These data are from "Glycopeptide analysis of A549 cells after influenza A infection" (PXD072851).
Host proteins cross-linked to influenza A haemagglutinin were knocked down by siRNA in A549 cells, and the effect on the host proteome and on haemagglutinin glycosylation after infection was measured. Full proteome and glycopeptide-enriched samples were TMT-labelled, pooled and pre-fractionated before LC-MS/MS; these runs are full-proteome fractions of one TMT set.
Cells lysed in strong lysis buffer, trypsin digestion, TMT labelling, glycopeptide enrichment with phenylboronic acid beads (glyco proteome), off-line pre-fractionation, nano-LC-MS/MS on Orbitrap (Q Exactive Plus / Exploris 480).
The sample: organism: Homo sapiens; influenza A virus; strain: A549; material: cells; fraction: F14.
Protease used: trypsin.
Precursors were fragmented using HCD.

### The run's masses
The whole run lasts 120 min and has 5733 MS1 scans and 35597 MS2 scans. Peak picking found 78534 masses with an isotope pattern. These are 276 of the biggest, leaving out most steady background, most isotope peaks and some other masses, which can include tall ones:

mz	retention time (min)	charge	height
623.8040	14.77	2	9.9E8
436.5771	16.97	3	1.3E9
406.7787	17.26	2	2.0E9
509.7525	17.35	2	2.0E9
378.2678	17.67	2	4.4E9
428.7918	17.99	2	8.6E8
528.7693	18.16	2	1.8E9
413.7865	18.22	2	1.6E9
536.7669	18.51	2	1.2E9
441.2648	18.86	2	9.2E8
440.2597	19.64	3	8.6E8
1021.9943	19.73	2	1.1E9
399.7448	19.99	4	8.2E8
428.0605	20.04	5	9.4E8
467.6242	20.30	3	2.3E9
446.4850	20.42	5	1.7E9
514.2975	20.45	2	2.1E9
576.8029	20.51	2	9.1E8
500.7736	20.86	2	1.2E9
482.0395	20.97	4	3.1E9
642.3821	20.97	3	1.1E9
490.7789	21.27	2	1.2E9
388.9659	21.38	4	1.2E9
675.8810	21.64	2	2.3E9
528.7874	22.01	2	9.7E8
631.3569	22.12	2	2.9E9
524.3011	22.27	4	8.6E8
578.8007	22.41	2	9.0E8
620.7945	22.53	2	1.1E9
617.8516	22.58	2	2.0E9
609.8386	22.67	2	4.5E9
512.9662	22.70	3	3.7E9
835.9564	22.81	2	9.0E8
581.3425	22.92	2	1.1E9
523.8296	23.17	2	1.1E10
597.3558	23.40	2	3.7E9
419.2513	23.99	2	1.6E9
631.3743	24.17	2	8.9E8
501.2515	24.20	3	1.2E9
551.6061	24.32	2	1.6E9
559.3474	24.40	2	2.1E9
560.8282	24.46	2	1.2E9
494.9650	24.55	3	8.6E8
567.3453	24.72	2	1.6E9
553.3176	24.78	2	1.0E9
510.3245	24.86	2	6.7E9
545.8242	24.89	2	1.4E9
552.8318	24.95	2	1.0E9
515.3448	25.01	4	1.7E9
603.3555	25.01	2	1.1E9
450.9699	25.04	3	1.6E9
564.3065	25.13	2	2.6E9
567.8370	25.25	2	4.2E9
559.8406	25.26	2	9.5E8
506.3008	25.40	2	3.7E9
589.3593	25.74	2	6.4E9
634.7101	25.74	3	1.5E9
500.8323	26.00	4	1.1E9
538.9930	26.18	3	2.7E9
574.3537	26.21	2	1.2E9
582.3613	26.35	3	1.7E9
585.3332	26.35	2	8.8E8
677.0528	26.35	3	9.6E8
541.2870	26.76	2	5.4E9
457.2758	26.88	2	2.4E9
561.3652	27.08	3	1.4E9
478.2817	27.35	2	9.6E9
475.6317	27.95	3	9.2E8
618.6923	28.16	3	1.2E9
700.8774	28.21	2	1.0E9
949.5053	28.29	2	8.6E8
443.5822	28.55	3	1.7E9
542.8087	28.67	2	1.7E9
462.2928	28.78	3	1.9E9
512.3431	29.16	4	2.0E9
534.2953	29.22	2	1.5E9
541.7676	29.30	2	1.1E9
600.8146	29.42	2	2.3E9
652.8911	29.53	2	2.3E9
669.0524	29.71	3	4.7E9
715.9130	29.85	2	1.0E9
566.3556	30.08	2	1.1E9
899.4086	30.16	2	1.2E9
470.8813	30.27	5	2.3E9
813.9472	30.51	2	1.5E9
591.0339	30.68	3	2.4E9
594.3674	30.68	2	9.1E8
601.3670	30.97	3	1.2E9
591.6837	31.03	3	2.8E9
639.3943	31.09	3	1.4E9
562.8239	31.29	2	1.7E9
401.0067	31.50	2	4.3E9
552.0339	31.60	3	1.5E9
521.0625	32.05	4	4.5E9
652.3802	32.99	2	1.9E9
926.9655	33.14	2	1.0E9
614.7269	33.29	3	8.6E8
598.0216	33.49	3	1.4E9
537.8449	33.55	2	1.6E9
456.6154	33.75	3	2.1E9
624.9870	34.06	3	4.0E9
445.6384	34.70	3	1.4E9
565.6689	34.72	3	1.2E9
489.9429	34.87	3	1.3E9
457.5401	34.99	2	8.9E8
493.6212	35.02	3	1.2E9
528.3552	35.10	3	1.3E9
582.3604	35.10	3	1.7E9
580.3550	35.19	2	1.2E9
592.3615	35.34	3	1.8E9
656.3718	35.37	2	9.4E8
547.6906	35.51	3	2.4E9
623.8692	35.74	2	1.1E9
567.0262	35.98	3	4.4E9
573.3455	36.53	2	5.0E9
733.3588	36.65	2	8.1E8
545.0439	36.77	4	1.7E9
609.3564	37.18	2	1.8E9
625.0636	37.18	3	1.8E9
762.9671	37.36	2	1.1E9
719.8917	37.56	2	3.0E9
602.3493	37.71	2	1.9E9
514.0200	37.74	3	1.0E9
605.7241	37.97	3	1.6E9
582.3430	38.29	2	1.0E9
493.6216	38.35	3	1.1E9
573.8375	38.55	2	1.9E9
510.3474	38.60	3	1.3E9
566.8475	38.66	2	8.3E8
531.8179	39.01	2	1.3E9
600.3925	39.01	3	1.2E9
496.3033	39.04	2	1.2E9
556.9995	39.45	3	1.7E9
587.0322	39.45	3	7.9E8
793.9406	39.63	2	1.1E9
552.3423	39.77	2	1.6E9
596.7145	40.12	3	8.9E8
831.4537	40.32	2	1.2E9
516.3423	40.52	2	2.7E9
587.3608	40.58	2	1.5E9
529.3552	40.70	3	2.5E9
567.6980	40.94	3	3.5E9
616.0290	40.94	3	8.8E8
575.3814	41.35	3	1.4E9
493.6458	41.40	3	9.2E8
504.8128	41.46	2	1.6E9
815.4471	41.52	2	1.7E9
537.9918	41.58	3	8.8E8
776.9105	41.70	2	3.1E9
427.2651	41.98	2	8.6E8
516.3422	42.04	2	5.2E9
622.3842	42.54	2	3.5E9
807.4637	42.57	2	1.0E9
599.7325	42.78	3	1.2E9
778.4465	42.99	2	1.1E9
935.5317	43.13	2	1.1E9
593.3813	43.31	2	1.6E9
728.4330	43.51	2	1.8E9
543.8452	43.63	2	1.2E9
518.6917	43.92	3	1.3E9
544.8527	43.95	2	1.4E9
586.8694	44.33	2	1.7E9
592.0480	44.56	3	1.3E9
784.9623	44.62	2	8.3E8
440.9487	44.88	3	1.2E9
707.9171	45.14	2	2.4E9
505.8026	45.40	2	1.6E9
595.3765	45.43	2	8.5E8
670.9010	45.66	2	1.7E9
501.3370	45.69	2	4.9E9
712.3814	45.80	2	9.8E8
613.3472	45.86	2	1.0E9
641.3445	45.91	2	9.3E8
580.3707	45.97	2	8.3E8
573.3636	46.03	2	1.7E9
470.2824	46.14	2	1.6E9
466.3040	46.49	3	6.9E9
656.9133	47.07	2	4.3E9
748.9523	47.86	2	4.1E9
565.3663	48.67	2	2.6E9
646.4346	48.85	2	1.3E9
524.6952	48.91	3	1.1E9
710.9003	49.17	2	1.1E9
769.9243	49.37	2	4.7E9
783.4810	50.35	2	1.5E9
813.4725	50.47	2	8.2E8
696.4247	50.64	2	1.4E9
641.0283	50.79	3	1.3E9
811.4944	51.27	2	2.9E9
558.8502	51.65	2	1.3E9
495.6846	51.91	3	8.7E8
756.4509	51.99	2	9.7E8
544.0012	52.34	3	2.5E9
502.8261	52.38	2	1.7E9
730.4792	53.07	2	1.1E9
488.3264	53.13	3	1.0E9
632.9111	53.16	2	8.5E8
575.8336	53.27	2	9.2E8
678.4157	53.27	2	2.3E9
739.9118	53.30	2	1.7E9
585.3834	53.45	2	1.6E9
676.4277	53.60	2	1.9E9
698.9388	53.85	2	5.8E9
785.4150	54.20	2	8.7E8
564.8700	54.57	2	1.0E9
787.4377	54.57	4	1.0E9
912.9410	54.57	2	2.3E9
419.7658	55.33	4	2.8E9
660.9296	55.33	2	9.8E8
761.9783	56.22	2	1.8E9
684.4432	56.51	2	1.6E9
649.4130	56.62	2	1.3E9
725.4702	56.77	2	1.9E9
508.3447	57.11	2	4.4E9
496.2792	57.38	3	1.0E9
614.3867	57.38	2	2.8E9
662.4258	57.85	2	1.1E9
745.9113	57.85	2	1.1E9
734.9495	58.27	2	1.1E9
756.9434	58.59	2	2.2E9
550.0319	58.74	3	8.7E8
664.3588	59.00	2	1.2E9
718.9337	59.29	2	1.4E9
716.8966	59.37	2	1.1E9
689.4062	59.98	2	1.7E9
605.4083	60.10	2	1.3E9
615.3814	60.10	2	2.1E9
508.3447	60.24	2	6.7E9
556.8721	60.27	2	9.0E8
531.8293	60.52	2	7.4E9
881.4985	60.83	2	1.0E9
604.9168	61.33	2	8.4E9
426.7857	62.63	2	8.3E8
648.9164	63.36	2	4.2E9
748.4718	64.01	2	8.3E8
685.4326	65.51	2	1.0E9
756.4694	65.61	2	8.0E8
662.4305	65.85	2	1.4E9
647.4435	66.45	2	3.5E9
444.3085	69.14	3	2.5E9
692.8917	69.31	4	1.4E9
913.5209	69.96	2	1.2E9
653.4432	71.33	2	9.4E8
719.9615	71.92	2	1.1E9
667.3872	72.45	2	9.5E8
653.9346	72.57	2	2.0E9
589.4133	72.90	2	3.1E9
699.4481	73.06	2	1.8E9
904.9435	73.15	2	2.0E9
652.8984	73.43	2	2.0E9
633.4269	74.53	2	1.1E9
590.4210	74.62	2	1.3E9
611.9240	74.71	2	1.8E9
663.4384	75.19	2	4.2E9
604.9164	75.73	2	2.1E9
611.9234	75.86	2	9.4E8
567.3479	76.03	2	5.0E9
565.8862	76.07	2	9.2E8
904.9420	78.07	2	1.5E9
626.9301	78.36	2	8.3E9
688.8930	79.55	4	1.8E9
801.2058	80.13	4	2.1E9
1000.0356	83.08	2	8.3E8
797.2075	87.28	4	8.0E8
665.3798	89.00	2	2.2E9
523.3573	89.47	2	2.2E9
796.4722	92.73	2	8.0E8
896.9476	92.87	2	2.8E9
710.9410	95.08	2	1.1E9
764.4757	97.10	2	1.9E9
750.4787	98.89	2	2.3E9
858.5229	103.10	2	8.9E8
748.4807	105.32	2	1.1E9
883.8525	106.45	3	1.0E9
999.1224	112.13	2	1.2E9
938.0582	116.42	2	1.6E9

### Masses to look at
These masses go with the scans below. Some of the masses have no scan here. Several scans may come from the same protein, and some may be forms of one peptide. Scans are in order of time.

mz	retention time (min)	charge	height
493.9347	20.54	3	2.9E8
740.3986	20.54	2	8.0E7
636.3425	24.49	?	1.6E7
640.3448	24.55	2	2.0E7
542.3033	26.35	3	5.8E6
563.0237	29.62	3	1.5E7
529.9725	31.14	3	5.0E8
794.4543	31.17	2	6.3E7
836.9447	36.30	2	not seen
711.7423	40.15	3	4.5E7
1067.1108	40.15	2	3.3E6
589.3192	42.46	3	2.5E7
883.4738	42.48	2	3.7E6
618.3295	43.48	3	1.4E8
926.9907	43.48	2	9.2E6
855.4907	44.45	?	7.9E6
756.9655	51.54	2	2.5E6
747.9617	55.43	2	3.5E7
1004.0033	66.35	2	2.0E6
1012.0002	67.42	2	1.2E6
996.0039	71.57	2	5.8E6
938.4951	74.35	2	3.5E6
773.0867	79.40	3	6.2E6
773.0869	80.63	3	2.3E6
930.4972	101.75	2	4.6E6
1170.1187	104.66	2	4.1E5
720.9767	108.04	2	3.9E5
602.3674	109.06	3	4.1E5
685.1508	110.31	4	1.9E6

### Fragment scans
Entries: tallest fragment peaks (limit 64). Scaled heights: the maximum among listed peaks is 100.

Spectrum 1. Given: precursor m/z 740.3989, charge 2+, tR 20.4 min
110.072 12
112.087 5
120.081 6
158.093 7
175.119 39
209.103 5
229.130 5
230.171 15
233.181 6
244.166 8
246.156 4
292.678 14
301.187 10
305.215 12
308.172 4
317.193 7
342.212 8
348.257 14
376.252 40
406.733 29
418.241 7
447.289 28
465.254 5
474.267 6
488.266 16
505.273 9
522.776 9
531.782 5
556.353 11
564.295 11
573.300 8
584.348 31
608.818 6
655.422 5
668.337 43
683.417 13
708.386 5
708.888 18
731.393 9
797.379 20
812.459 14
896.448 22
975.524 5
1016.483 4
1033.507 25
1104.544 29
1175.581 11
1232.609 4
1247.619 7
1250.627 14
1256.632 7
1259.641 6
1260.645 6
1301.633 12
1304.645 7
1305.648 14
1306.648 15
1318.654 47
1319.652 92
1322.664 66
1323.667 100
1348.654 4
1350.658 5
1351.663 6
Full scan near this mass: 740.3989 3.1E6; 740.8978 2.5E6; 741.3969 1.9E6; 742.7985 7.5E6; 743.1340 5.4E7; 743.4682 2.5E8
Hits: {"[+304.2071]-AAHVEYSTAAR": 0.99}
Source protein: Elongation factor Tu, mitochondrial (TUFM, P49411)
Peak labels: [(110.072, "Imm-H"), (112.087, "Imm-R-17"), (158.093, "y1-17"), (175.119, "y1"), (209.103, "internal AH"), (229.130, "y2-17"), (246.156, "y2"), (305.215, "cleaved tag"), (308.172, "internal AHV"), (317.193, "y3"), (348.257, "a1"), (376.252, "b1"), (406.733, "b5(2+)"), (418.241, "y4"), (447.289, "b2"), (488.266, "b6(2+)"), (505.273, "y5"), (522.776, "b7-18(2+)"), (531.782, "b7(2+)"), (556.353, "a3"), (573.300, "b8-18(2+)"), (584.348, "b3"), (608.818, "b9-18(2+)"), (655.422, "a4"), (668.337, "y6"), (683.417, "b4"), (731.393, "prec-18(2+)"), (797.379, "y7"), (812.459, "b5"), (896.448, "y8"), (975.524, "b6"), (1016.483, "y9-17"), (1033.507, "y9"), (1104.544, "y10")]

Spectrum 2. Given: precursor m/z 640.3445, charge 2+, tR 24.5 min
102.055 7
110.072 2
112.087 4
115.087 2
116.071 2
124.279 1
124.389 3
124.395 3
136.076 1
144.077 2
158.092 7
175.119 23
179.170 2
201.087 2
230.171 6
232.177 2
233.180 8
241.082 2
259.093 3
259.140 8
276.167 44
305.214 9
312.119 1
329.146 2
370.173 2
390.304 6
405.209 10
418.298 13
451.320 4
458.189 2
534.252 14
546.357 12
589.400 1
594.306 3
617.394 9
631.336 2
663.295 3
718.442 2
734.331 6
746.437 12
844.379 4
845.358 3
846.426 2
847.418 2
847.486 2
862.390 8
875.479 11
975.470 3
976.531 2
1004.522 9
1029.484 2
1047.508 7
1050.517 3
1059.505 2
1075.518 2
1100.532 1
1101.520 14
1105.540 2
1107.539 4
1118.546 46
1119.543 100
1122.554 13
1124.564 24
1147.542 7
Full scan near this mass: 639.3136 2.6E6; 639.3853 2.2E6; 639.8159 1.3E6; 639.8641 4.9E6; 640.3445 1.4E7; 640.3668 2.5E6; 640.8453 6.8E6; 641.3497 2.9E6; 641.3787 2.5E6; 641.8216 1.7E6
Hits: {"[+304.2071]-LQAEEETR": 0.99}
Source protein: Synemin (SYNM, O15061)
Peak labels: [(102.055, "Imm-E"), (112.087, "Imm-R-17"), (158.092, "y1-17"), (175.119, "y1"), (259.140, "y2-17"), (276.167, "y2"), (305.214, "cleaved tag"), (329.146, "internal QAE"), (390.304, "a1"), (405.209, "y3"), (418.298, "b1"), (458.189, "internal QAEE"), (534.252, "y4"), (546.357, "b2"), (589.400, "a3"), (617.394, "b3"), (631.336, "prec-18(2+)"), (663.295, "y5"), (718.442, "a4"), (734.331, "y6"), (746.437, "b4"), (844.379, "y7-18"), (845.358, "y7-17"), (847.486, "a5"), (862.390, "y7"), (875.479, "b5"), (976.531, "a6"), (1004.522, "b6")]

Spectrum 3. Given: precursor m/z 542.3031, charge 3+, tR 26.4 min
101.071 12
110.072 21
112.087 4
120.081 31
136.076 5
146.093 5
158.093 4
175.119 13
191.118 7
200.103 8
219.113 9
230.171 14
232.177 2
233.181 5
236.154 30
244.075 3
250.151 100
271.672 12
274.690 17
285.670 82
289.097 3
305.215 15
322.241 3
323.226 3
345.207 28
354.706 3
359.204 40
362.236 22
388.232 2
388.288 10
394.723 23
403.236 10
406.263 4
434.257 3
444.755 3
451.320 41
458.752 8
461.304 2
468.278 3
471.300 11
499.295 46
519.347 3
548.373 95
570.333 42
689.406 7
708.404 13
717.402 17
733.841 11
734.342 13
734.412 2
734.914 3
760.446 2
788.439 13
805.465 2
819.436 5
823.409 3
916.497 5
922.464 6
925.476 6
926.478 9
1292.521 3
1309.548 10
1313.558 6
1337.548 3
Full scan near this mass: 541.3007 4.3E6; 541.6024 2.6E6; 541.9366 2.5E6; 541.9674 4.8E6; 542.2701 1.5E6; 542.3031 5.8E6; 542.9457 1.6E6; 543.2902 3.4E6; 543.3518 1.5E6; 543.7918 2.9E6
Hits: {"[+304.2071]-GHAFAQC[+57.0215]PK[+304.2071] selected as M+1": 0.99}
Source protein: Zinc finger CCHC domain-containing protein 3 (ZCCHC3, Q9NUD5)
Peak labels: [(101.071, "Imm-Q"), (110.072, "Imm-H"), (120.081, "Imm-F"), (191.118, "internal AF-28"), (200.103, "internal AQ"), (219.113, "internal AF"), (250.151, "b2(2+)"), (274.690, "y2(2+)"), (285.670, "b3(2+)"), (289.097, "internal QC[+57.0215]"), (305.215, "cleaved tag"), (354.706, "y3(2+)"), (359.204, "b4(2+)"), (362.236, "b1"), (394.723, "b5(2+)"), (451.320, "y1"), (458.752, "b6(2+)"), (471.300, "a2"), (499.295, "b2"), (548.373, "y2"), (570.333, "b3"), (689.406, "a4"), (708.404, "y3"), (717.402, "b4"), (760.446, "a5"), (788.439, "b5"), (819.436, "y4-17"), (916.497, "b6")]

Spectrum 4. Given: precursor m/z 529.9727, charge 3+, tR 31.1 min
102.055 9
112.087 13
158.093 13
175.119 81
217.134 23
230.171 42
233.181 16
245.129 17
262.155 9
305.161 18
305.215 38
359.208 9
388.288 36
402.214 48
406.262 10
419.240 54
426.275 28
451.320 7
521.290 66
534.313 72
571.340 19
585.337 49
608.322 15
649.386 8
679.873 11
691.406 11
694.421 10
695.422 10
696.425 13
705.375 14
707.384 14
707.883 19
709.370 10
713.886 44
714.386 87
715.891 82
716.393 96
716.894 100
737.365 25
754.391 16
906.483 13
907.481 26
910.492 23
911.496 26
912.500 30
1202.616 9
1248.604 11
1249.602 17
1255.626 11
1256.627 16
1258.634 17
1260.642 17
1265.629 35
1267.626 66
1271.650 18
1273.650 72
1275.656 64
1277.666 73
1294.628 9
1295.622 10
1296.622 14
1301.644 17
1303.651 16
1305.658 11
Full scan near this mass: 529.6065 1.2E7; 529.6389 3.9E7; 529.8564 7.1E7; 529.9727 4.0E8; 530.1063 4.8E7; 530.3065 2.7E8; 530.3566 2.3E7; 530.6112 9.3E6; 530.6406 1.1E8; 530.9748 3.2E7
Hits: {"[+304.2071]-TDSEK[+304.2071]PFR": 0.99}
Source protein: Thyroid hormone receptor-associated protein 3 (THRAP3, Q9Y2W1)
Peak labels: [(102.055, "Imm-E"), (112.087, "Imm-R-17"), (158.093, "y1-17"), (175.119, "y1"), (305.161, "y2-17"), (305.215, "cleaved tag"), (402.214, "y3-17"), (406.262, "b1"), (419.240, "y3"), (426.275, "y4(2+)"), (521.290, "b2"), (534.313, "y6(2+)"), (585.337, "b5(2+)"), (608.322, "b3"), (649.386, "internal SEK[+304.2071]"), (709.370, "a4"), (737.365, "b4")]

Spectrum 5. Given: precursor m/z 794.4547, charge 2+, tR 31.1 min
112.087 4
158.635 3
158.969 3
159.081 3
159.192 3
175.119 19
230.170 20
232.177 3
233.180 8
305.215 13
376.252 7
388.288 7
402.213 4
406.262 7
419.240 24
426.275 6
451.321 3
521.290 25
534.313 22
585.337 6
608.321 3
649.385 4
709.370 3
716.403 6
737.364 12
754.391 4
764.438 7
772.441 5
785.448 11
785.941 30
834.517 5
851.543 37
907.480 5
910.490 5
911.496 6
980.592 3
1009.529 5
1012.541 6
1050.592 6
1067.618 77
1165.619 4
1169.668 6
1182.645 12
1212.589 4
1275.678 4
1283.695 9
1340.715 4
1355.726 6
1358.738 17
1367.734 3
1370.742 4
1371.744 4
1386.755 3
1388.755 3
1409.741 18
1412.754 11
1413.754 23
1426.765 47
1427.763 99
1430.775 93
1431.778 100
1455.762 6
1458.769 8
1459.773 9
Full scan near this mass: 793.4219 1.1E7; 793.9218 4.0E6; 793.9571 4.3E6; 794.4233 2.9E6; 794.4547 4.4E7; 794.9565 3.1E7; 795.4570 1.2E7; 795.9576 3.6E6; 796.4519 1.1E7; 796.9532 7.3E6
Same neutral mass as scan 4, in a different charge state and at about the same time. Recurring here: that scan's b2, b3, b4, b5(2+), y1, y3, y4(2+) and y6(2+).
Hits: {"[+304.2071]-TDSEK[+304.2071]PFR": 0.99}
Source protein: Thyroid hormone receptor-associated protein 3 (THRAP3, Q9Y2W1)
Peak labels: [(112.087, "Imm-R-17"), (175.119, "y1"), (305.215, "cleaved tag"), (402.213, "y3-17"), (406.262, "b1"), (419.240, "y3"), (426.275, "y4(2+)"), (521.290, "b2"), (534.313, "y6(2+)"), (585.337, "b5(2+)"), (608.321, "b3"), (649.385, "internal SEK[+304.2071]"), (709.370, "a4"), (737.364, "b4"), (785.448, "prec-18(2+)"), (785.941, "prec-17(2+)"), (834.517, "y4-17"), (851.543, "y4"), (980.592, "y5"), (1050.592, "y6-17"), (1067.618, "y6"), (1165.619, "y7-17"), (1169.668, "b5"), (1182.645, "y7")]

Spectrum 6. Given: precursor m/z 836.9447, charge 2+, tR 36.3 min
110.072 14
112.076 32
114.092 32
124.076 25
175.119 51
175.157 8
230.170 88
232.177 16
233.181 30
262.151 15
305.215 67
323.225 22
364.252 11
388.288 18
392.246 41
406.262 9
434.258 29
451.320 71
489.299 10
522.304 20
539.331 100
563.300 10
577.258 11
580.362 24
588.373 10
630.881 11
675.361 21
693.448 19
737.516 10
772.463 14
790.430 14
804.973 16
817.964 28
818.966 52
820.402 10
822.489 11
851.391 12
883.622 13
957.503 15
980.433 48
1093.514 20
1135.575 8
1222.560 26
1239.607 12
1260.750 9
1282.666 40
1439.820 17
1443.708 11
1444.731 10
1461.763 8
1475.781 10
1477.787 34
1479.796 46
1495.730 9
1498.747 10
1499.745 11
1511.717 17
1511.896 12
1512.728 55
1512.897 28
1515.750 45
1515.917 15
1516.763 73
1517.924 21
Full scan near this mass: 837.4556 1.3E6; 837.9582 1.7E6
Hits: {"[+304.2071]-C[+57.0215]EQEELEK[+304.2071]": 0.85, "none of these": 0.15}
Source protein: Homeobox protein Hox-B8 (HOXB8, P17481)
Peak labels: [(305.215, "cleaved tag"), (451.320, "y1"), (580.362, "y2"), (693.448, "y3"), (822.489, "y4"), (851.391, "b4"), (980.433, "b5"), (1093.514, "b6"), (1222.560, "b7")]

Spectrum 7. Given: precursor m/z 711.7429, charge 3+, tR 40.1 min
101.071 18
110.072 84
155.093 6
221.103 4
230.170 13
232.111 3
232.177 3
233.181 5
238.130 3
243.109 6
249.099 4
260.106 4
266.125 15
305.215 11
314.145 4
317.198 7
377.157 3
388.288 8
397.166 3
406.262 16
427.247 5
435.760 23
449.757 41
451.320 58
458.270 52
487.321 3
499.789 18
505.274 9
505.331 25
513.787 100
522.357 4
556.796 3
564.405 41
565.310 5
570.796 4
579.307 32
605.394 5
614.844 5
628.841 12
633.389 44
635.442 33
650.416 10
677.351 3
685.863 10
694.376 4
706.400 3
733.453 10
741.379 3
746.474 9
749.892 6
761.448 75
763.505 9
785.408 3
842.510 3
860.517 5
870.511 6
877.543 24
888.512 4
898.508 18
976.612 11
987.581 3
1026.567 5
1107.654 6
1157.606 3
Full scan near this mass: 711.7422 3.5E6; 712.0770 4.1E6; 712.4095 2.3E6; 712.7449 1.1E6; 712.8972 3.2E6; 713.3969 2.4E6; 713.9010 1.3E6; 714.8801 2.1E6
Hits: {"[+304.2071]-TVQQHQMVNQALK[+304.2071]": 0.99}
Source protein: BolA-like protein 3 (BOLA3, Q53S33)
Peak labels: [(101.071, "Imm-Q"), (110.072, "Imm-H"), (232.111, "internal QM-28"), (238.130, "internal QH-28"), (243.109, "internal NQ"), (260.106, "internal QM"), (266.125, "internal QH"), (305.215, "cleaved tag"), (314.145, "internal NQA"), (397.166, "internal HQM"), (406.262, "b1"), (449.757, "b5(2+)"), (451.320, "y1"), (487.321, "b2-18"), (505.274, "b6-17(2+)"), (505.331, "b2"), (513.787, "b6(2+)"), (564.405, "y2"), (570.796, "b7-17(2+)"), (579.307, "b7(2+)"), (605.394, "a3"), (628.841, "b8(2+)"), (633.389, "b3"), (635.442, "y3"), (677.351, "b9-17(2+)"), (685.863, "b9(2+)"), (733.453, "a4"), (741.379, "b10-17(2+)"), (746.474, "y4-17"), (749.892, "b10(2+)"), (761.448, "b4"), (763.505, "y4"), (785.408, "b11(2+)"), (860.517, "y5-17"), (870.511, "a5"), (877.543, "y5"), (898.508, "b5"), (976.612, "y6"), (1026.567, "b6"), (1107.654, "y7"), (1157.606, "b7")]

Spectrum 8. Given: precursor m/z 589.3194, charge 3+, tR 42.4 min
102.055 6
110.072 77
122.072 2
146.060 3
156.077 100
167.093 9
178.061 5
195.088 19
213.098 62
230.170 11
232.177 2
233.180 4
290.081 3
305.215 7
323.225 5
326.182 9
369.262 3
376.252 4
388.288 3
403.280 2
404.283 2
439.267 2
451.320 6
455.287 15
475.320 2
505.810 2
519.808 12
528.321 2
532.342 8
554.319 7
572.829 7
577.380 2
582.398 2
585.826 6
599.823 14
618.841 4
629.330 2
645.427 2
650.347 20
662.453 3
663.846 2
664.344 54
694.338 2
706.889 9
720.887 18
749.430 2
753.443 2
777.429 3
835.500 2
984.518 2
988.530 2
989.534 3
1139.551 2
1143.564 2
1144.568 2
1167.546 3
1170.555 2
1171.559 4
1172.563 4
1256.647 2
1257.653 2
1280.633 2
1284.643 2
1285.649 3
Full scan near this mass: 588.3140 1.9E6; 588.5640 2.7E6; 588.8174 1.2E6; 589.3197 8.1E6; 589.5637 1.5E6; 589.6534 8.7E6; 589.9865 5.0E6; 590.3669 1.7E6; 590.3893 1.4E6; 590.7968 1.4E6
Hits: {"[+304.2071]-K[+304.2071]GDEC[+57.0215]ELLGH": 0.99}
Source protein: Elongation factor Tu, mitochondrial (TUFM, P49411)
Peak labels: [(102.055, "Imm-E"), (110.072, "Imm-H"), (156.077, "y1"), (195.088, "y2-18"), (213.098, "y2"), (290.081, "internal EC[+57.0215]"), (305.215, "cleaved tag"), (326.182, "y3"), (369.262, "b1(2+)"), (439.267, "y4"), (455.287, "b3(2+)"), (519.808, "b4(2+)"), (599.823, "b5(2+)"), (664.344, "b6(2+)"), (720.887, "b7(2+)"), (777.429, "b8(2+)")]

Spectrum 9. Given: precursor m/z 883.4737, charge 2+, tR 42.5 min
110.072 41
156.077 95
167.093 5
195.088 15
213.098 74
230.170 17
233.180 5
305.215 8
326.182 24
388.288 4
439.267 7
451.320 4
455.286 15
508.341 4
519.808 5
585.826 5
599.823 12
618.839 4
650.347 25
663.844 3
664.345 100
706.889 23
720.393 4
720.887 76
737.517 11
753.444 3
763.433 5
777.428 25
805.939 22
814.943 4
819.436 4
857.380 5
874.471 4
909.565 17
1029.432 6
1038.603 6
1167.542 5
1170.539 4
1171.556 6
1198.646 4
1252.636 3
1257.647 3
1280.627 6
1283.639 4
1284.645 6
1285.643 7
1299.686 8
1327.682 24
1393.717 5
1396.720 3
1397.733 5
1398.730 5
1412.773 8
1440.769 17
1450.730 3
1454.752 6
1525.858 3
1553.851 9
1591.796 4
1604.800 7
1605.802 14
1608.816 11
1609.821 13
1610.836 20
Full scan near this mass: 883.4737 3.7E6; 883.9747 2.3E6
The same neutral mass as scan 8, in a different charge state and at about the same time. Shared peaks include scan 8's b5(2+), b6(2+), b7(2+), b8(2+), y1, y2, y3 and y4.
Hits: {"[+304.2071]-K[+304.2071]GDEC[+57.0215]ELLGH": 0.99}
Source protein: Elongation factor Tu, mitochondrial (TUFM, P49411)
Peak labels: [(110.072, "Imm-H"), (156.077, "y1"), (195.088, "y2-18"), (213.098, "y2"), (305.215, "cleaved tag"), (326.182, "y3"), (439.267, "y4"), (599.823, "b5(2+)"), (664.345, "b6(2+)"), (720.887, "b7(2+)"), (737.517, "b1"), (777.428, "b8(2+)"), (805.939, "b9(2+)"), (857.380, "y7"), (874.471, "prec-18(2+)"), (909.565, "b3"), (1029.432, "y9"), (1038.603, "b4"), (1198.646, "b5"), (1299.686, "a6"), (1327.682, "b6"), (1412.773, "a7"), (1440.769, "b7"), (1525.858, "a8"), (1553.851, "b8")]

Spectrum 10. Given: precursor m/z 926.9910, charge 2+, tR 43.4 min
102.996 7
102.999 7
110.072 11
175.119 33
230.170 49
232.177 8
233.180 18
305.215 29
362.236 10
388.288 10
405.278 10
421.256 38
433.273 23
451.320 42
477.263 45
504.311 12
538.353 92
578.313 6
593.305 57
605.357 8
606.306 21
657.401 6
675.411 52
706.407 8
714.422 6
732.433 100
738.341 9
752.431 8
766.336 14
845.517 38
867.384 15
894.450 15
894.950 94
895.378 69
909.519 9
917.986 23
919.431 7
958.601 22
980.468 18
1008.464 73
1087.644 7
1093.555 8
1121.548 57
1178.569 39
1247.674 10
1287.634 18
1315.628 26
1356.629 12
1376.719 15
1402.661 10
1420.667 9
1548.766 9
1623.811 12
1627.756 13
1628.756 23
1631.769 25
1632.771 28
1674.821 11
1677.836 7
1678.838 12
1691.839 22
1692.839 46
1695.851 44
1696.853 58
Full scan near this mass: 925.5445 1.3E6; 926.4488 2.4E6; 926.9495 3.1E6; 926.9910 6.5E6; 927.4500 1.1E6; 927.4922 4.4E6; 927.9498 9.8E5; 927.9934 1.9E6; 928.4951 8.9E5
Hits: {"[+304.2071]-GDEC[+57.0215]ELLGHSK[+304.2071]": 0.99}
Source protein: Elongation factor Tu, mitochondrial (TUFM, P49411)
Peak labels: [(110.072, "Imm-H"), (305.215, "cleaved tag"), (362.236, "b1"), (421.256, "internal LLGH"), (451.320, "y1"), (477.263, "b2"), (538.353, "y2"), (578.313, "a3"), (606.306, "b3"), (657.401, "y3-18"), (675.411, "y3"), (714.422, "y4-18"), (732.433, "y4"), (738.341, "a4"), (766.336, "b4"), (845.517, "y5"), (867.384, "a5"), (895.378, "b5"), (917.986, "prec-18(2+)"), (958.601, "y6"), (980.468, "a6"), (1008.464, "b6"), (1087.644, "y7"), (1093.555, "a7"), (1121.548, "b7"), (1178.569, "b8"), (1247.674, "y8"), (1287.634, "a9"), (1315.628, "b9"), (1376.719, "y9"), (1402.661, "b10")]

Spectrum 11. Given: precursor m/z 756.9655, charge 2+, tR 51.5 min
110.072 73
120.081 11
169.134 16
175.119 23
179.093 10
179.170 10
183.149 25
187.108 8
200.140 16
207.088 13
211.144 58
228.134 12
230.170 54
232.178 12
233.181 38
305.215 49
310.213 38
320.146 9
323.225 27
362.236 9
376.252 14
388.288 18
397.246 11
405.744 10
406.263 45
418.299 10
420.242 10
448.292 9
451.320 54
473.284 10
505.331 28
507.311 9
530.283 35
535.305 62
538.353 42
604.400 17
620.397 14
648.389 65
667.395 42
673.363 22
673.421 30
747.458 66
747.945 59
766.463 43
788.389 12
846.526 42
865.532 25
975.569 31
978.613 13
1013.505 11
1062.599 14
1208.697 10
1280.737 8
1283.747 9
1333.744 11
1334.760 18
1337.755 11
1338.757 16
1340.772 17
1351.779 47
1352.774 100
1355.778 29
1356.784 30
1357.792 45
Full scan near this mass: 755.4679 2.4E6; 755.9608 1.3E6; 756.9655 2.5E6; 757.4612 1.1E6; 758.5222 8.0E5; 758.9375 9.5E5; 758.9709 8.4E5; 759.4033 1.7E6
Hits: {"[+304.2071]-TEIVVESK[+304.2071]": 0.90}
Source protein: Synemin (SYNM, O15061)
Peak labels: [(305.215, "cleaved tag"), (406.263, "b1"), (451.320, "y1"), (507.311, "a2"), (535.305, "b2"), (538.353, "y2"), (620.397, "a3"), (648.389, "b3"), (667.395, "y3"), (747.458, "b4"), (766.463, "y4"), (846.526, "b5"), (865.532, "y5"), (975.569, "b6"), (978.613, "y6"), (1062.599, "b7")]

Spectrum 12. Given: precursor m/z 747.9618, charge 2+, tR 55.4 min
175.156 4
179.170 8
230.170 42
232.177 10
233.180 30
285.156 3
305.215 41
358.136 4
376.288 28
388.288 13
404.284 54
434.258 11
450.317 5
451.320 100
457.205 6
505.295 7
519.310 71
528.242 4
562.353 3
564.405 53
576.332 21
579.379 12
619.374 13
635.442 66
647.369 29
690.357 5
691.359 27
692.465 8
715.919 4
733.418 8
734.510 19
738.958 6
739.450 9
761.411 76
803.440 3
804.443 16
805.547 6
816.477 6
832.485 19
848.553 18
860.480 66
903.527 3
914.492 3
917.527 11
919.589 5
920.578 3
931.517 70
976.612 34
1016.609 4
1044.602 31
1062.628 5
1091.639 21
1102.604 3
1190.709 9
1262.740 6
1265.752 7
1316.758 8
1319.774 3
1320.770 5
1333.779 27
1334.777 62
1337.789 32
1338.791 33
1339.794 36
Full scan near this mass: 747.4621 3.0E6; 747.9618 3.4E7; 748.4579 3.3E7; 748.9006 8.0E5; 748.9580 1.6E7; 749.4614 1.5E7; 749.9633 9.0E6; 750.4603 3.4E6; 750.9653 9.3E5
Hits: {"[+304.2071]-VDGANVALK[+304.2071]": 0.99}
Source protein: Protein transport protein Sec31A (SEC31A, O94979)
Peak labels: [(285.156, "internal ANV"), (305.215, "cleaved tag"), (358.136, "internal DGAN"), (376.288, "a1"), (404.284, "b1"), (451.320, "y1"), (519.310, "b2"), (564.405, "y2"), (576.332, "b3"), (619.374, "a4"), (635.442, "y3"), (647.369, "b4"), (733.418, "a5"), (734.510, "y4"), (738.958, "prec-18(2+)"), (739.450, "prec-17(2+)"), (761.411, "b5"), (832.485, "a6"), (848.553, "y5"), (860.480, "b6"), (903.527, "a7"), (914.492, "b7-17"), (919.589, "y6"), (931.517, "b7"), (976.612, "y7"), (1016.609, "a8"), (1044.602, "b8"), (1091.639, "y8")]
Probable second peptide in the scan: [+304.2071]-EAADIIQK[+304.2071], charge 2, m/z 748.45; its peaks: b2 505.295, y2 579.379, b4 691.359, y3 692.465, b5 804.443, y4 805.547, b6 917.527, y5 920.578

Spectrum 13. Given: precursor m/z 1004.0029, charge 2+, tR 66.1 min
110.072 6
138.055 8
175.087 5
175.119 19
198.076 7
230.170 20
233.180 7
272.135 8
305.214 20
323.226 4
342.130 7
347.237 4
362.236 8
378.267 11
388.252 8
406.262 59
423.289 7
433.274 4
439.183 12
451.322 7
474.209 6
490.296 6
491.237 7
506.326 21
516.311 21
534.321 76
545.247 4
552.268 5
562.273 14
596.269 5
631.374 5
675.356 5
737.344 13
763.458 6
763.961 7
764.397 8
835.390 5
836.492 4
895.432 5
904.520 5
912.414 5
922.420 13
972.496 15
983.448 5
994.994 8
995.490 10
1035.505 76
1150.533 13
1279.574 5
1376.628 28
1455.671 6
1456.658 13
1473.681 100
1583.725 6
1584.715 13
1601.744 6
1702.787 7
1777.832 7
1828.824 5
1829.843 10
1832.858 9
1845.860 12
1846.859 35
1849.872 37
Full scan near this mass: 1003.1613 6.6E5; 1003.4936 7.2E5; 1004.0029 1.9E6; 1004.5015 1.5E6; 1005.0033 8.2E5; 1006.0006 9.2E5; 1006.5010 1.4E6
Hits: {"[+304.2071]-TQPPEDISC[+57.0215]IAW[+15.9949]NR": 0.75, "none of these": 0.25}
Source protein: Protein transport protein Sec31A (SEC31A, O94979), if the peptide is right
Peak labels: [(175.119, "y1"), (272.135, "y2-17"), (305.214, "cleaved tag"), (342.130, "internal PED"), (378.267, "a1"), (406.262, "b1"), (439.183, "internal PPED"), (474.209, "y3-17"), (491.237, "y3"), (506.326, "a2"), (516.311, "b2-18"), (534.321, "b2"), (545.247, "y4-17"), (552.268, "internal PPEDI"), (562.273, "y4"), (631.374, "b3"), (675.356, "y5"), (737.344, "y12(2+)"), (835.390, "y6"), (922.420, "y7"), (972.496, "b6"), (994.994, "prec-18(2+)"), (995.490, "prec-17(2+)"), (1035.505, "y8"), (1150.533, "y9"), (1279.574, "y10"), (1376.628, "y11"), (1455.671, "y12-18"), (1456.658, "y12-17"), (1473.681, "y12"), (1583.725, "y13-18"), (1584.715, "y13-17"), (1601.744, "y13")]

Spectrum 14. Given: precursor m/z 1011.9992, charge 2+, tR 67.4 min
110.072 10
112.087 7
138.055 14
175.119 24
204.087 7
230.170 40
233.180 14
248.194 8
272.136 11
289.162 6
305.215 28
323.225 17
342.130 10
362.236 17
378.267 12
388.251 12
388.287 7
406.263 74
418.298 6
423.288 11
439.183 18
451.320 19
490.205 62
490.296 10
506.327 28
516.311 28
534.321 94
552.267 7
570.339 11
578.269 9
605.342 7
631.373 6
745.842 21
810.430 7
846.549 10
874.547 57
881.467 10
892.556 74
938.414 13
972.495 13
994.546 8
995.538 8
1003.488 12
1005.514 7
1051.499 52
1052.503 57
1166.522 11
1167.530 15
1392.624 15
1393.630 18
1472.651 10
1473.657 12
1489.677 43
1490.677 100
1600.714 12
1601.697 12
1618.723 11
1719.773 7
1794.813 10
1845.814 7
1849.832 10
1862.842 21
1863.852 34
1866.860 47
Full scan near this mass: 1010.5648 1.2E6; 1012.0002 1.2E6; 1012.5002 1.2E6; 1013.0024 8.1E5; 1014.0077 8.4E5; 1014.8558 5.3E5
Hits: {"[+304.2071]-TQPPEDISC[+57.0215]IAW[+31.9898]NR": 0.90}
Source protein: Protein transport protein Sec31A (SEC31A, O94979)
Peak labels: [(112.087, "Imm-R-17"), (175.119, "y1"), (272.136, "y2-17"), (289.162, "y2"), (305.215, "cleaved tag"), (342.130, "internal PED"), (378.267, "a1"), (406.263, "b1"), (439.183, "internal PPED"), (490.205, "y3-17"), (506.327, "a2"), (516.311, "b2-18"), (534.321, "b2"), (552.267, "internal PPEDI"), (578.269, "y4"), (631.373, "b3"), (938.414, "y7"), (972.495, "b6"), (1003.488, "prec-17(2+)"), (1051.499, "y8"), (1052.503, "y8 M+1"), (1166.522, "y9"), (1167.530, "y9 M+1"), (1392.624, "y11"), (1393.630, "y11 M+1"), (1472.651, "y12-17"), (1473.657, "y12-17 M+1"), (1489.677, "y12"), (1600.714, "y13-17")]

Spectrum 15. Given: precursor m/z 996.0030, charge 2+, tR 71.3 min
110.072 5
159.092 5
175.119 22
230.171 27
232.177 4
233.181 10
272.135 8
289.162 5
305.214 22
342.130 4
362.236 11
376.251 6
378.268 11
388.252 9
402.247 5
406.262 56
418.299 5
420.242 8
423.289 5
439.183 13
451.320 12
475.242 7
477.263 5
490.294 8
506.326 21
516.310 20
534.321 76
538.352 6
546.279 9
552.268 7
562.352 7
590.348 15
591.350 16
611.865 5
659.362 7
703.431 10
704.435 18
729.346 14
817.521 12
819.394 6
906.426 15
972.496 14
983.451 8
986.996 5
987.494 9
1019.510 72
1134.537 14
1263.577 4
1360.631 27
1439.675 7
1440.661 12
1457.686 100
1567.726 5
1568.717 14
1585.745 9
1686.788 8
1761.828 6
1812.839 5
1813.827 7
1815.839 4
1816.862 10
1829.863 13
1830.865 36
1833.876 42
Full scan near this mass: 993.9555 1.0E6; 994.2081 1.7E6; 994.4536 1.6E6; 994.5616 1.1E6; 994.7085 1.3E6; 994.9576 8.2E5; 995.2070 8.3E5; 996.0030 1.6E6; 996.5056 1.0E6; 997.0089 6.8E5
Against scan 14, the neutral mass is about 31.99 Da lighter. Recurring here: scan 14's b1, b2, b6, y1 and y2. Moved by the same mass: that scan's y4 to 546.279, y7 to 906.426, y8 to 1019.510, y9 to 1134.537, y11 to 1360.631.
Hits: {"[+304.2071]-TQPPEDISC[+57.0215]IAWNR": 0.99}
Source protein: Protein transport protein Sec31A (SEC31A, O94979)
Peak labels: [(159.092, "Imm-W"), (175.119, "y1"), (272.135, "y2-17"), (289.162, "y2"), (305.214, "cleaved tag"), (342.130, "internal PED"), (378.268, "a1"), (406.262, "b1"), (439.183, "internal PPED"), (475.242, "y3"), (506.326, "a2"), (516.310, "b2-18"), (534.321, "b2"), (546.279, "y4"), (552.268, "internal PPEDI"), (659.362, "y5"), (729.346, "y12(2+)"), (819.394, "y6"), (906.426, "y7"), (972.496, "b6"), (986.996, "prec-18(2+)"), (987.494, "prec-17(2+)"), (1019.510, "y8"), (1134.537, "y9"), (1263.577, "y10"), (1360.631, "y11"), (1439.675, "y12-18"), (1440.661, "y12-17"), (1457.686, "y12"), (1567.726, "y13-18"), (1568.717, "y13-17"), (1585.745, "y13")]

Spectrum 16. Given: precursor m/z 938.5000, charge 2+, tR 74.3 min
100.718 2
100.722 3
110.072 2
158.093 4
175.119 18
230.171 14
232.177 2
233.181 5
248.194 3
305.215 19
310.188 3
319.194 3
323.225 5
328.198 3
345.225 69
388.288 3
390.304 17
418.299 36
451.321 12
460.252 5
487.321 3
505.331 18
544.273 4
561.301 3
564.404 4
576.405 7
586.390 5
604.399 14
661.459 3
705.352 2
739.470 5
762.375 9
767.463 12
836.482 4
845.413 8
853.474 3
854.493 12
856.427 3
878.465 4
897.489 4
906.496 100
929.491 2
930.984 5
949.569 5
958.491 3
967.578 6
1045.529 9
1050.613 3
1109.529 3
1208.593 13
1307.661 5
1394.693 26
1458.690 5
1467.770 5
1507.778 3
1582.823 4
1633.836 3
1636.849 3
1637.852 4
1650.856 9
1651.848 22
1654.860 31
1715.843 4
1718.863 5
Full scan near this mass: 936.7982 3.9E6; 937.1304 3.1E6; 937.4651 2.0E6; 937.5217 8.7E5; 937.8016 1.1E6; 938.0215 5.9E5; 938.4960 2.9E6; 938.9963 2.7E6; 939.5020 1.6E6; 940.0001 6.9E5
Hits: {"[+304.2071]-ISVYSIM[+15.9949]GGSTDGLR": 0.99}
Source protein: Protein transport protein Sec31A (SEC31A, O94979)
Peak labels: [(158.093, "y1-17"), (175.119, "y1"), (305.215, "cleaved tag"), (328.198, "y3-17"), (345.225, "y3"), (390.304, "a1"), (418.299, "b1"), (460.252, "y4"), (487.321, "b2-18"), (505.331, "b2"), (544.273, "y5-17"), (561.301, "y5"), (576.405, "a3"), (586.390, "b3-18"), (604.399, "b3"), (705.352, "y7"), (739.470, "a4"), (762.375, "y8"), (767.463, "b4"), (836.482, "b5-18"), (845.413, "y9-64"), (854.493, "b5"), (906.496, "prec-64(2+)"), (929.491, "prec-18(2+)"), (949.569, "b6-18"), (958.491, "y10-64"), (967.578, "b6"), (1045.529, "y11-64"), (1050.613, "b7-64"), (1109.529, "y11"), (1208.593, "y12-64"), (1307.661, "y13-64"), (1394.693, "y14-64"), (1458.690, "y14"), (1467.770, "b12-64")]

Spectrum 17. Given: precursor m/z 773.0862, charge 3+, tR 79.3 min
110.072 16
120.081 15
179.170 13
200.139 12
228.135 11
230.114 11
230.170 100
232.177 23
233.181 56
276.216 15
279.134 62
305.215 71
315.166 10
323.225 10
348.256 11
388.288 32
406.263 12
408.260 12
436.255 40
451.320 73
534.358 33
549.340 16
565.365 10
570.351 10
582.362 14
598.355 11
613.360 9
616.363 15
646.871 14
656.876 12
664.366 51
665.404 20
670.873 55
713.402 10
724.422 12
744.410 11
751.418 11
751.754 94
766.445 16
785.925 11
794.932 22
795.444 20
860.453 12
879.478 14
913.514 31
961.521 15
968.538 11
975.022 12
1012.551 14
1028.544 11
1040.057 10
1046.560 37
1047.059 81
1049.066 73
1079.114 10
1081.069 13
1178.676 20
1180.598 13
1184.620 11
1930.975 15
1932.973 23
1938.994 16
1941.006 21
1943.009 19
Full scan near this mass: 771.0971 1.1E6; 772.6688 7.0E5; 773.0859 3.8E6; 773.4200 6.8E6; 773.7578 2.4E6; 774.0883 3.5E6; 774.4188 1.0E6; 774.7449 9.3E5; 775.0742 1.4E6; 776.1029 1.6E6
Hits: {"[+304.2071]-MLDK[+304.2071]EDFTM[+15.9949]MK[+304.2071]": 0.50, "[+304.2071]-MLDK[+304.2071]EDFTMM[+15.9949]K[+304.2071]": 0.50}
Same sequence; the site is what is uncertain.
Source protein: Glycogen [starch] synthase, muscle (GYS1, P13807)
Peak labels for the first candidate: [(120.081, "Imm-F"), (305.215, "cleaved tag"), (408.260, "a1"), (436.255, "b1"), (451.320, "y1"), (549.340, "b2"), (582.362, "y2"), (613.360, "b5(2+)"), (664.366, "b3"), (670.873, "b6(2+)"), (744.410, "b7(2+)"), (751.754, "prec-64(3+)"), (766.445, "y4-64"), (785.925, "b8-18(2+)"), (794.932, "b8(2+)"), (913.514, "y5-64"), (1028.544, "y6-64")]

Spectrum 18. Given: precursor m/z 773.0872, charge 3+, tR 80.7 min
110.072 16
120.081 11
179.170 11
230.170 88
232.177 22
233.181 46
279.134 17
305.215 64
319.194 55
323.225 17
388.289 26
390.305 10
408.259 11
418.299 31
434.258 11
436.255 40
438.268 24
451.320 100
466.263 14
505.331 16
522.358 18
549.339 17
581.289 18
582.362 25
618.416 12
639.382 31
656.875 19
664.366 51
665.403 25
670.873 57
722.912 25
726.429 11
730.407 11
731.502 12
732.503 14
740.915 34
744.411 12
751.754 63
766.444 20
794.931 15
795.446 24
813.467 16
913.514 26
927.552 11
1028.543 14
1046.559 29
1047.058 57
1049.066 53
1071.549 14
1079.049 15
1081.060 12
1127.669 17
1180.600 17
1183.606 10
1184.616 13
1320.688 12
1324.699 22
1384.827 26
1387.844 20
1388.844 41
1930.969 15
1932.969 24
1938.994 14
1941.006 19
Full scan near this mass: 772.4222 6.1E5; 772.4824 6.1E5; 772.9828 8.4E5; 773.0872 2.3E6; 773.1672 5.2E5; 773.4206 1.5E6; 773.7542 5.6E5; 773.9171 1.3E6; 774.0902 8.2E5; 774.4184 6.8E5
Hits: {"[+304.2071]-MLDK[+304.2071]EDFTM[+15.9949]MK[+304.2071]": 0.98}
Source protein: Glycogen [starch] synthase, muscle (GYS1, P13807)
Peak labels: [(120.081, "Imm-F"), (305.215, "cleaved tag"), (408.259, "a1"), (436.255, "b1"), (451.320, "y1"), (549.339, "b2"), (582.362, "y2"), (664.366, "b3"), (665.403, "y3-64"), (670.873, "b6(2+)"), (744.411, "b7(2+)"), (751.754, "prec-64(3+)"), (766.444, "y4-64"), (794.931, "b8(2+)"), (913.514, "y5-64"), (1028.543, "y6-64")]

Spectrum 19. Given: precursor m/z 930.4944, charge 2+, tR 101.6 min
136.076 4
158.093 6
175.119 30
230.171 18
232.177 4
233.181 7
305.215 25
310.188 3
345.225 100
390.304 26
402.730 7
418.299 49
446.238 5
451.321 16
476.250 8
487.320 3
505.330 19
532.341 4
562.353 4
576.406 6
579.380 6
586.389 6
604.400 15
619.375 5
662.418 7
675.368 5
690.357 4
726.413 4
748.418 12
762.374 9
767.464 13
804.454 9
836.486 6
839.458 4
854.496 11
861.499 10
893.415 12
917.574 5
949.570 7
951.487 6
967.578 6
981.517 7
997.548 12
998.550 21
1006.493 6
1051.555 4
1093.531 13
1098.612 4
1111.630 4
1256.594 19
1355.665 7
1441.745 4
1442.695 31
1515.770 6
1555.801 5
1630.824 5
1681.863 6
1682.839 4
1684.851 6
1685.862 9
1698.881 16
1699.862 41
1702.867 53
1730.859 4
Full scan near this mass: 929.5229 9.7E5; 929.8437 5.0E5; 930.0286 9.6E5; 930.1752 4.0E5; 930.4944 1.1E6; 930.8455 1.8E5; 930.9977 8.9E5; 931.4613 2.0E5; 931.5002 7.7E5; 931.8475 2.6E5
Compared with scan 16, the neutral mass is about 16.01 Da lighter. Shared peaks include scan 16's b2, b3, b4, b5, b6, y1, y3 and y8. Moved by the same mass: scan 16's y11 to 1093.531, y14 to 1442.695.
Hits: {"[+304.2071]-ISVYSIMGGSTDGLR": 0.99}
Source protein: Protein transport protein Sec31A (SEC31A, O94979)
Peak labels: [(136.076, "Imm-Y"), (158.093, "y1-17"), (175.119, "y1"), (305.215, "cleaved tag"), (345.225, "y3"), (390.304, "a1"), (418.299, "b1"), (487.320, "b2-18"), (505.330, "b2"), (576.406, "a3"), (586.389, "b3-18"), (604.400, "b3"), (762.374, "y8"), (767.464, "b4"), (836.486, "b5-18"), (854.496, "b5"), (893.415, "y9"), (949.570, "b6-18"), (967.578, "b6"), (1006.493, "y10"), (1093.531, "y11"), (1098.612, "b7"), (1256.594, "y12"), (1355.665, "y13"), (1442.695, "y14"), (1515.770, "b12"), (1685.862, "b14")]

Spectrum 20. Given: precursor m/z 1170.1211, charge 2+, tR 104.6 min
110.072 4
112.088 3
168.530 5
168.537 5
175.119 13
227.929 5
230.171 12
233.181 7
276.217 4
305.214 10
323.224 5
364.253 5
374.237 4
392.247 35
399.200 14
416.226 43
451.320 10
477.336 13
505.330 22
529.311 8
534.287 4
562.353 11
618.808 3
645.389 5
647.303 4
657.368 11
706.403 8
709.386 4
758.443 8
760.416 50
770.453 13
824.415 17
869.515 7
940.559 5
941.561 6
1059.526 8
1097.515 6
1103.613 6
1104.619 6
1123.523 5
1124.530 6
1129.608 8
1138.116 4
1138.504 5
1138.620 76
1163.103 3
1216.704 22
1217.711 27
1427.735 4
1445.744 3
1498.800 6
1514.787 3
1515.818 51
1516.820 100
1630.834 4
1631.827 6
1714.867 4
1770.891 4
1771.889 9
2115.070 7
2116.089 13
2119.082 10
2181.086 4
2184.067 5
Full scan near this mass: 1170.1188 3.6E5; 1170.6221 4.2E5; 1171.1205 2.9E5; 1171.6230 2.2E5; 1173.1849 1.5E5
Hits: {"[+304.2071]-SIGM[+15.9949]DPSDIYAVIQIPGSR": 0.99}
Source protein: Zinc finger CCHC domain-containing protein 3 (ZCCHC3, Q9NUD5)
Peak labels: [(112.088, "Imm-R-17"), (175.119, "y1"), (305.214, "cleaved tag"), (364.253, "a1"), (392.247, "b1"), (399.200, "y4-17"), (416.226, "y4"), (477.336, "a2"), (505.330, "b2"), (529.311, "y5"), (562.353, "b3"), (645.389, "b4-64"), (647.303, "internal PSDIYA"), (657.368, "y6"), (709.386, "b4"), (760.416, "b5-64"), (770.453, "y7"), (824.415, "b5"), (869.515, "y8"), (940.559, "y9"), (941.561, "y9 M+1"), (1059.526, "b8-64"), (1103.613, "y10"), (1104.619, "y10 M+1"), (1123.523, "b8"), (1124.530, "b8 M+1"), (1138.116, "prec-64(2+)"), (1216.704, "y11"), (1217.711, "y11 M+1"), (1498.800, "y14-17"), (1515.818, "y14"), (1630.834, "y15"), (1631.827, "y15 M+1")]

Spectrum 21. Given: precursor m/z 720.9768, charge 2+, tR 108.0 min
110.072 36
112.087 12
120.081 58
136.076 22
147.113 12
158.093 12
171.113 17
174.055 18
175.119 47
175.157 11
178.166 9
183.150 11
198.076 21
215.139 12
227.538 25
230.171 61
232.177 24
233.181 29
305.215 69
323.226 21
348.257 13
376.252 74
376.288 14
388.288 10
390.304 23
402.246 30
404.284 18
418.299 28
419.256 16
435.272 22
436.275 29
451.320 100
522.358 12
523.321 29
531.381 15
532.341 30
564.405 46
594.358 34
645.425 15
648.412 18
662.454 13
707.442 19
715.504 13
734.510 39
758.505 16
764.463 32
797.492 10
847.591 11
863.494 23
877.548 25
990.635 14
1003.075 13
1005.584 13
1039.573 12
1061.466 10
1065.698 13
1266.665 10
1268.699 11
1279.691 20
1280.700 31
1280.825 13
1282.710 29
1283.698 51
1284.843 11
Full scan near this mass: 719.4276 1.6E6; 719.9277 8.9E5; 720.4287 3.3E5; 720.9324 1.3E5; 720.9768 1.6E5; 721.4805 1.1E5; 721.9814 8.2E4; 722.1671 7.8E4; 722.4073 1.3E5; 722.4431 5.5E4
Hits: {"[+304.2071]-AFALGILK[+304.2071]": 0.99}
Source protein: N-alpha-acetyltransferase 35, NatC auxiliary subunit (NAA35, Q5VZE5)
Peak labels: [(120.081, "Imm-F"), (305.215, "cleaved tag"), (348.257, "a1"), (376.252, "b1"), (451.320, "y1"), (523.321, "b2"), (564.405, "y2"), (594.358, "b3"), (707.442, "b4"), (734.510, "y4"), (764.463, "b5"), (847.591, "y5"), (877.548, "b6"), (990.635, "b7"), (1065.698, "y7")]

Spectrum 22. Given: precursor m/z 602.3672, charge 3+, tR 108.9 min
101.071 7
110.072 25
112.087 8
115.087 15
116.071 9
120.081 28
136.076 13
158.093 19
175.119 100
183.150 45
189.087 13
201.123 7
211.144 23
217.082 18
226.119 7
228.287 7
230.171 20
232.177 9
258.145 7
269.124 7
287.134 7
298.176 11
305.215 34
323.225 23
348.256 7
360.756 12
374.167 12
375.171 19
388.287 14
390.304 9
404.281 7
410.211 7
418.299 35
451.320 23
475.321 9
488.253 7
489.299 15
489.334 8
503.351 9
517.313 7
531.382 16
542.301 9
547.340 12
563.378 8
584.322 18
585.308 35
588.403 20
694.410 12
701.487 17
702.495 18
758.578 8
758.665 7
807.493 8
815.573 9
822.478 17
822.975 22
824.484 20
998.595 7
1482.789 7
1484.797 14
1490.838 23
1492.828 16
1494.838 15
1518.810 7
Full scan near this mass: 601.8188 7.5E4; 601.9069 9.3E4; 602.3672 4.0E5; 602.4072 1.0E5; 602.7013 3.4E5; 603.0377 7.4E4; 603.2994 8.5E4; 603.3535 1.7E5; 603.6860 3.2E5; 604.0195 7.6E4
Hits: {"[+304.2071]-LEFLYDK[+304.2071]LR": 0.98}
Source protein: Protein transport protein Sec31A (SEC31A, O94979)
Peak labels: [(112.087, "Imm-R-17"), (120.081, "Imm-F"), (136.076, "Imm-Y"), (158.093, "y1-17"), (175.119, "y1"), (305.215, "cleaved tag"), (360.756, "y3(2+)"), (390.304, "a1"), (418.299, "b1"), (547.340, "b2"), (694.410, "b3"), (702.495, "y3-18"), (807.493, "b4"), (824.484, "internal LYDK[+304.2071]"), (998.595, "y5")]

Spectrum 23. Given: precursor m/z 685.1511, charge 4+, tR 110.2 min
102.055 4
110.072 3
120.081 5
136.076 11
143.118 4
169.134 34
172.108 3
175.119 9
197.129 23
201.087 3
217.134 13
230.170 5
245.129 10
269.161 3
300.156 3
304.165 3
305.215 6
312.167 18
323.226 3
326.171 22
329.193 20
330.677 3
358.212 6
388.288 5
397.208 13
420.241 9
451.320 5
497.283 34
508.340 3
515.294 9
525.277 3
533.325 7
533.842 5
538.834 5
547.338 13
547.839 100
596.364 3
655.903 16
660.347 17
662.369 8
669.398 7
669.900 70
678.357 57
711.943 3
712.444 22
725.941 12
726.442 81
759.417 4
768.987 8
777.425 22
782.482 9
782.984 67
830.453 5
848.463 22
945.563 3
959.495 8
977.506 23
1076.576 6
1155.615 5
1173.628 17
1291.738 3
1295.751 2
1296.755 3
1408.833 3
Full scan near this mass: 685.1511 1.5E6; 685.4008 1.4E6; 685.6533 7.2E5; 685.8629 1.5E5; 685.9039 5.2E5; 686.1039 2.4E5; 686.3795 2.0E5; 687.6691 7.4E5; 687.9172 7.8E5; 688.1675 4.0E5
Hits: {"[+304.2071]-DLEK[+304.2071]PFLLPVEAVYSVPGR": 0.99}
Source protein: Elongation factor Tu, mitochondrial (TUFM, P49411)
Peak labels: [(102.055, "Imm-E"), (120.081, "Imm-F"), (136.076, "Imm-Y"), (169.134, "internal PV-28"), (175.119, "y1"), (197.129, "internal PV"), (201.087, "internal EA"), (217.134, "internal PF-28"), (245.129, "internal PF"), (300.156, "internal VEA"), (305.215, "cleaved tag"), (312.167, "y3-17"), (326.171, "internal PVE"), (329.193, "y3"), (330.677, "y6-18(2+)"), (358.212, "internal PFL"), (397.208, "internal PVEA"), (420.241, "b1"), (497.283, "y5-18"), (515.294, "y5"), (533.325, "b2"), (538.834, "b4-18(2+)"), (547.839, "b4(2+)"), (596.364, "b5(2+)"), (660.347, "y6-18"), (662.369, "b3"), (669.900, "b6(2+)"), (678.357, "y6"), (726.442, "b7(2+)"), (759.417, "y7-18"), (777.425, "y7"), (782.984, "b8(2+)"), (830.453, "y8-18"), (848.463, "y8"), (945.563, "b11(2+)"), (959.495, "y9-18"), (977.506, "y9"), (1076.576, "y10"), (1155.615, "y11-18"), (1173.628, "y11")]

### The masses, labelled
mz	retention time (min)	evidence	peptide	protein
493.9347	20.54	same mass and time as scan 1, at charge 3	[+304.2071]-AAHVEYSTAAR	TUFM
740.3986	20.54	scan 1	[+304.2071]-AAHVEYSTAAR	TUFM
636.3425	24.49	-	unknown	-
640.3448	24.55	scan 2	[+304.2071]-LQAEEETR	SYNM
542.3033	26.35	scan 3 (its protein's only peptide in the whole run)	[+304.2071]-GHAFAQC[+57.0215]PK[+304.2071] selected as M+1	ZCCHC3 (rests on one peptide)
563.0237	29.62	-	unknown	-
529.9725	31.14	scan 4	[+304.2071]-TDSEK[+304.2071]PFR	THRAP3
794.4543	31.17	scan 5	[+304.2071]-TDSEK[+304.2071]PFR	THRAP3
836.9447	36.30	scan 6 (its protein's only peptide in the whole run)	[+304.2071]-C[+57.0215]EQEELEK[+304.2071]	HOXB8 (rests on one peptide)
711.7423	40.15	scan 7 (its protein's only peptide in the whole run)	[+304.2071]-TVQQHQMVNQALK[+304.2071]	BOLA3 (rests on one peptide)
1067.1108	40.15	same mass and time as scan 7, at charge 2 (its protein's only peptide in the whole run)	[+304.2071]-TVQQHQMVNQALK[+304.2071]	BOLA3 (rests on one peptide)
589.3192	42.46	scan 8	[+304.2071]-K[+304.2071]GDEC[+57.0215]ELLGH	TUFM
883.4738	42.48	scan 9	[+304.2071]-K[+304.2071]GDEC[+57.0215]ELLGH	TUFM
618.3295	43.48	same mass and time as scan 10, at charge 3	[+304.2071]-GDEC[+57.0215]ELLGHSK[+304.2071]	TUFM
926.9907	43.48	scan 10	[+304.2071]-GDEC[+57.0215]ELLGHSK[+304.2071]	TUFM
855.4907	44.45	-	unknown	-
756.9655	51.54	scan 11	[+304.2071]-TEIVVESK[+304.2071]	SYNM
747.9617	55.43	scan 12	[+304.2071]-VDGANVALK[+304.2071]	SEC31A
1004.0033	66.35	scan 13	[+304.2071]-TQPPEDISC[+57.0215]IAW[+15.9949]NR (uncertain)	SEC31A, if the peptide is right
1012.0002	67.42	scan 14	[+304.2071]-TQPPEDISC[+57.0215]IAW[+31.9898]NR	SEC31A
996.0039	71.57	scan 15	[+304.2071]-TQPPEDISC[+57.0215]IAWNR	SEC31A
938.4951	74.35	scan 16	[+304.2071]-ISVYSIM[+15.9949]GGSTDGLR	SEC31A
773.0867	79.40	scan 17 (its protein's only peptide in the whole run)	[+304.2071]-MLDK[+304.2071]EDFTM[+15.9949]MK[+304.2071] (site uncertain)	GYS1 (rests on one peptide)
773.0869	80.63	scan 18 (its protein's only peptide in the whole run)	[+304.2071]-MLDK[+304.2071]EDFTM[+15.9949]MK[+304.2071]	GYS1 (rests on one peptide)
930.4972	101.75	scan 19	[+304.2071]-ISVYSIMGGSTDGLR	SEC31A
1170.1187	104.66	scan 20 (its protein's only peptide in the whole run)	[+304.2071]-SIGM[+15.9949]DPSDIYAVIQIPGSR	ZCCHC3 (rests on one peptide)
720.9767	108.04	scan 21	[+304.2071]-AFALGILK[+304.2071]	NAA35
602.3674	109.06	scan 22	[+304.2071]-LEFLYDK[+304.2071]LR	SEC31A
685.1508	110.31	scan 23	[+304.2071]-DLEK[+304.2071]PFLLPVEAVYSVPGR	TUFM

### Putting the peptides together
- Scans 1, 8, 9, 10 and 23: 4 peptides of Elongation factor Tu, mitochondrial (TUFM, P49411). These scans cover residues 113-123, 256-274 and 289-300 of its 455 residues.
- Scans 2 and 11: 2 peptides of Synemin (SYNM, O15061). These scans cover residues 221-228 and 684-691 of its 1565 residues.
- Scans 3 and 20: 2 peptides of Zinc finger CCHC domain-containing protein 3 (ZCCHC3, Q9NUD5). These scans cover residues 192-210 and 379-387 of its 403 residues.
- Scans 12, 14, 15, 16, 19 and 22: 4 peptides of Protein transport protein Sec31A (SEC31A, O94979). These scans cover residues 165-178, 328-342, 511-519 and 1150-1158 of its 1220 residues. Scan 13 may belong here too.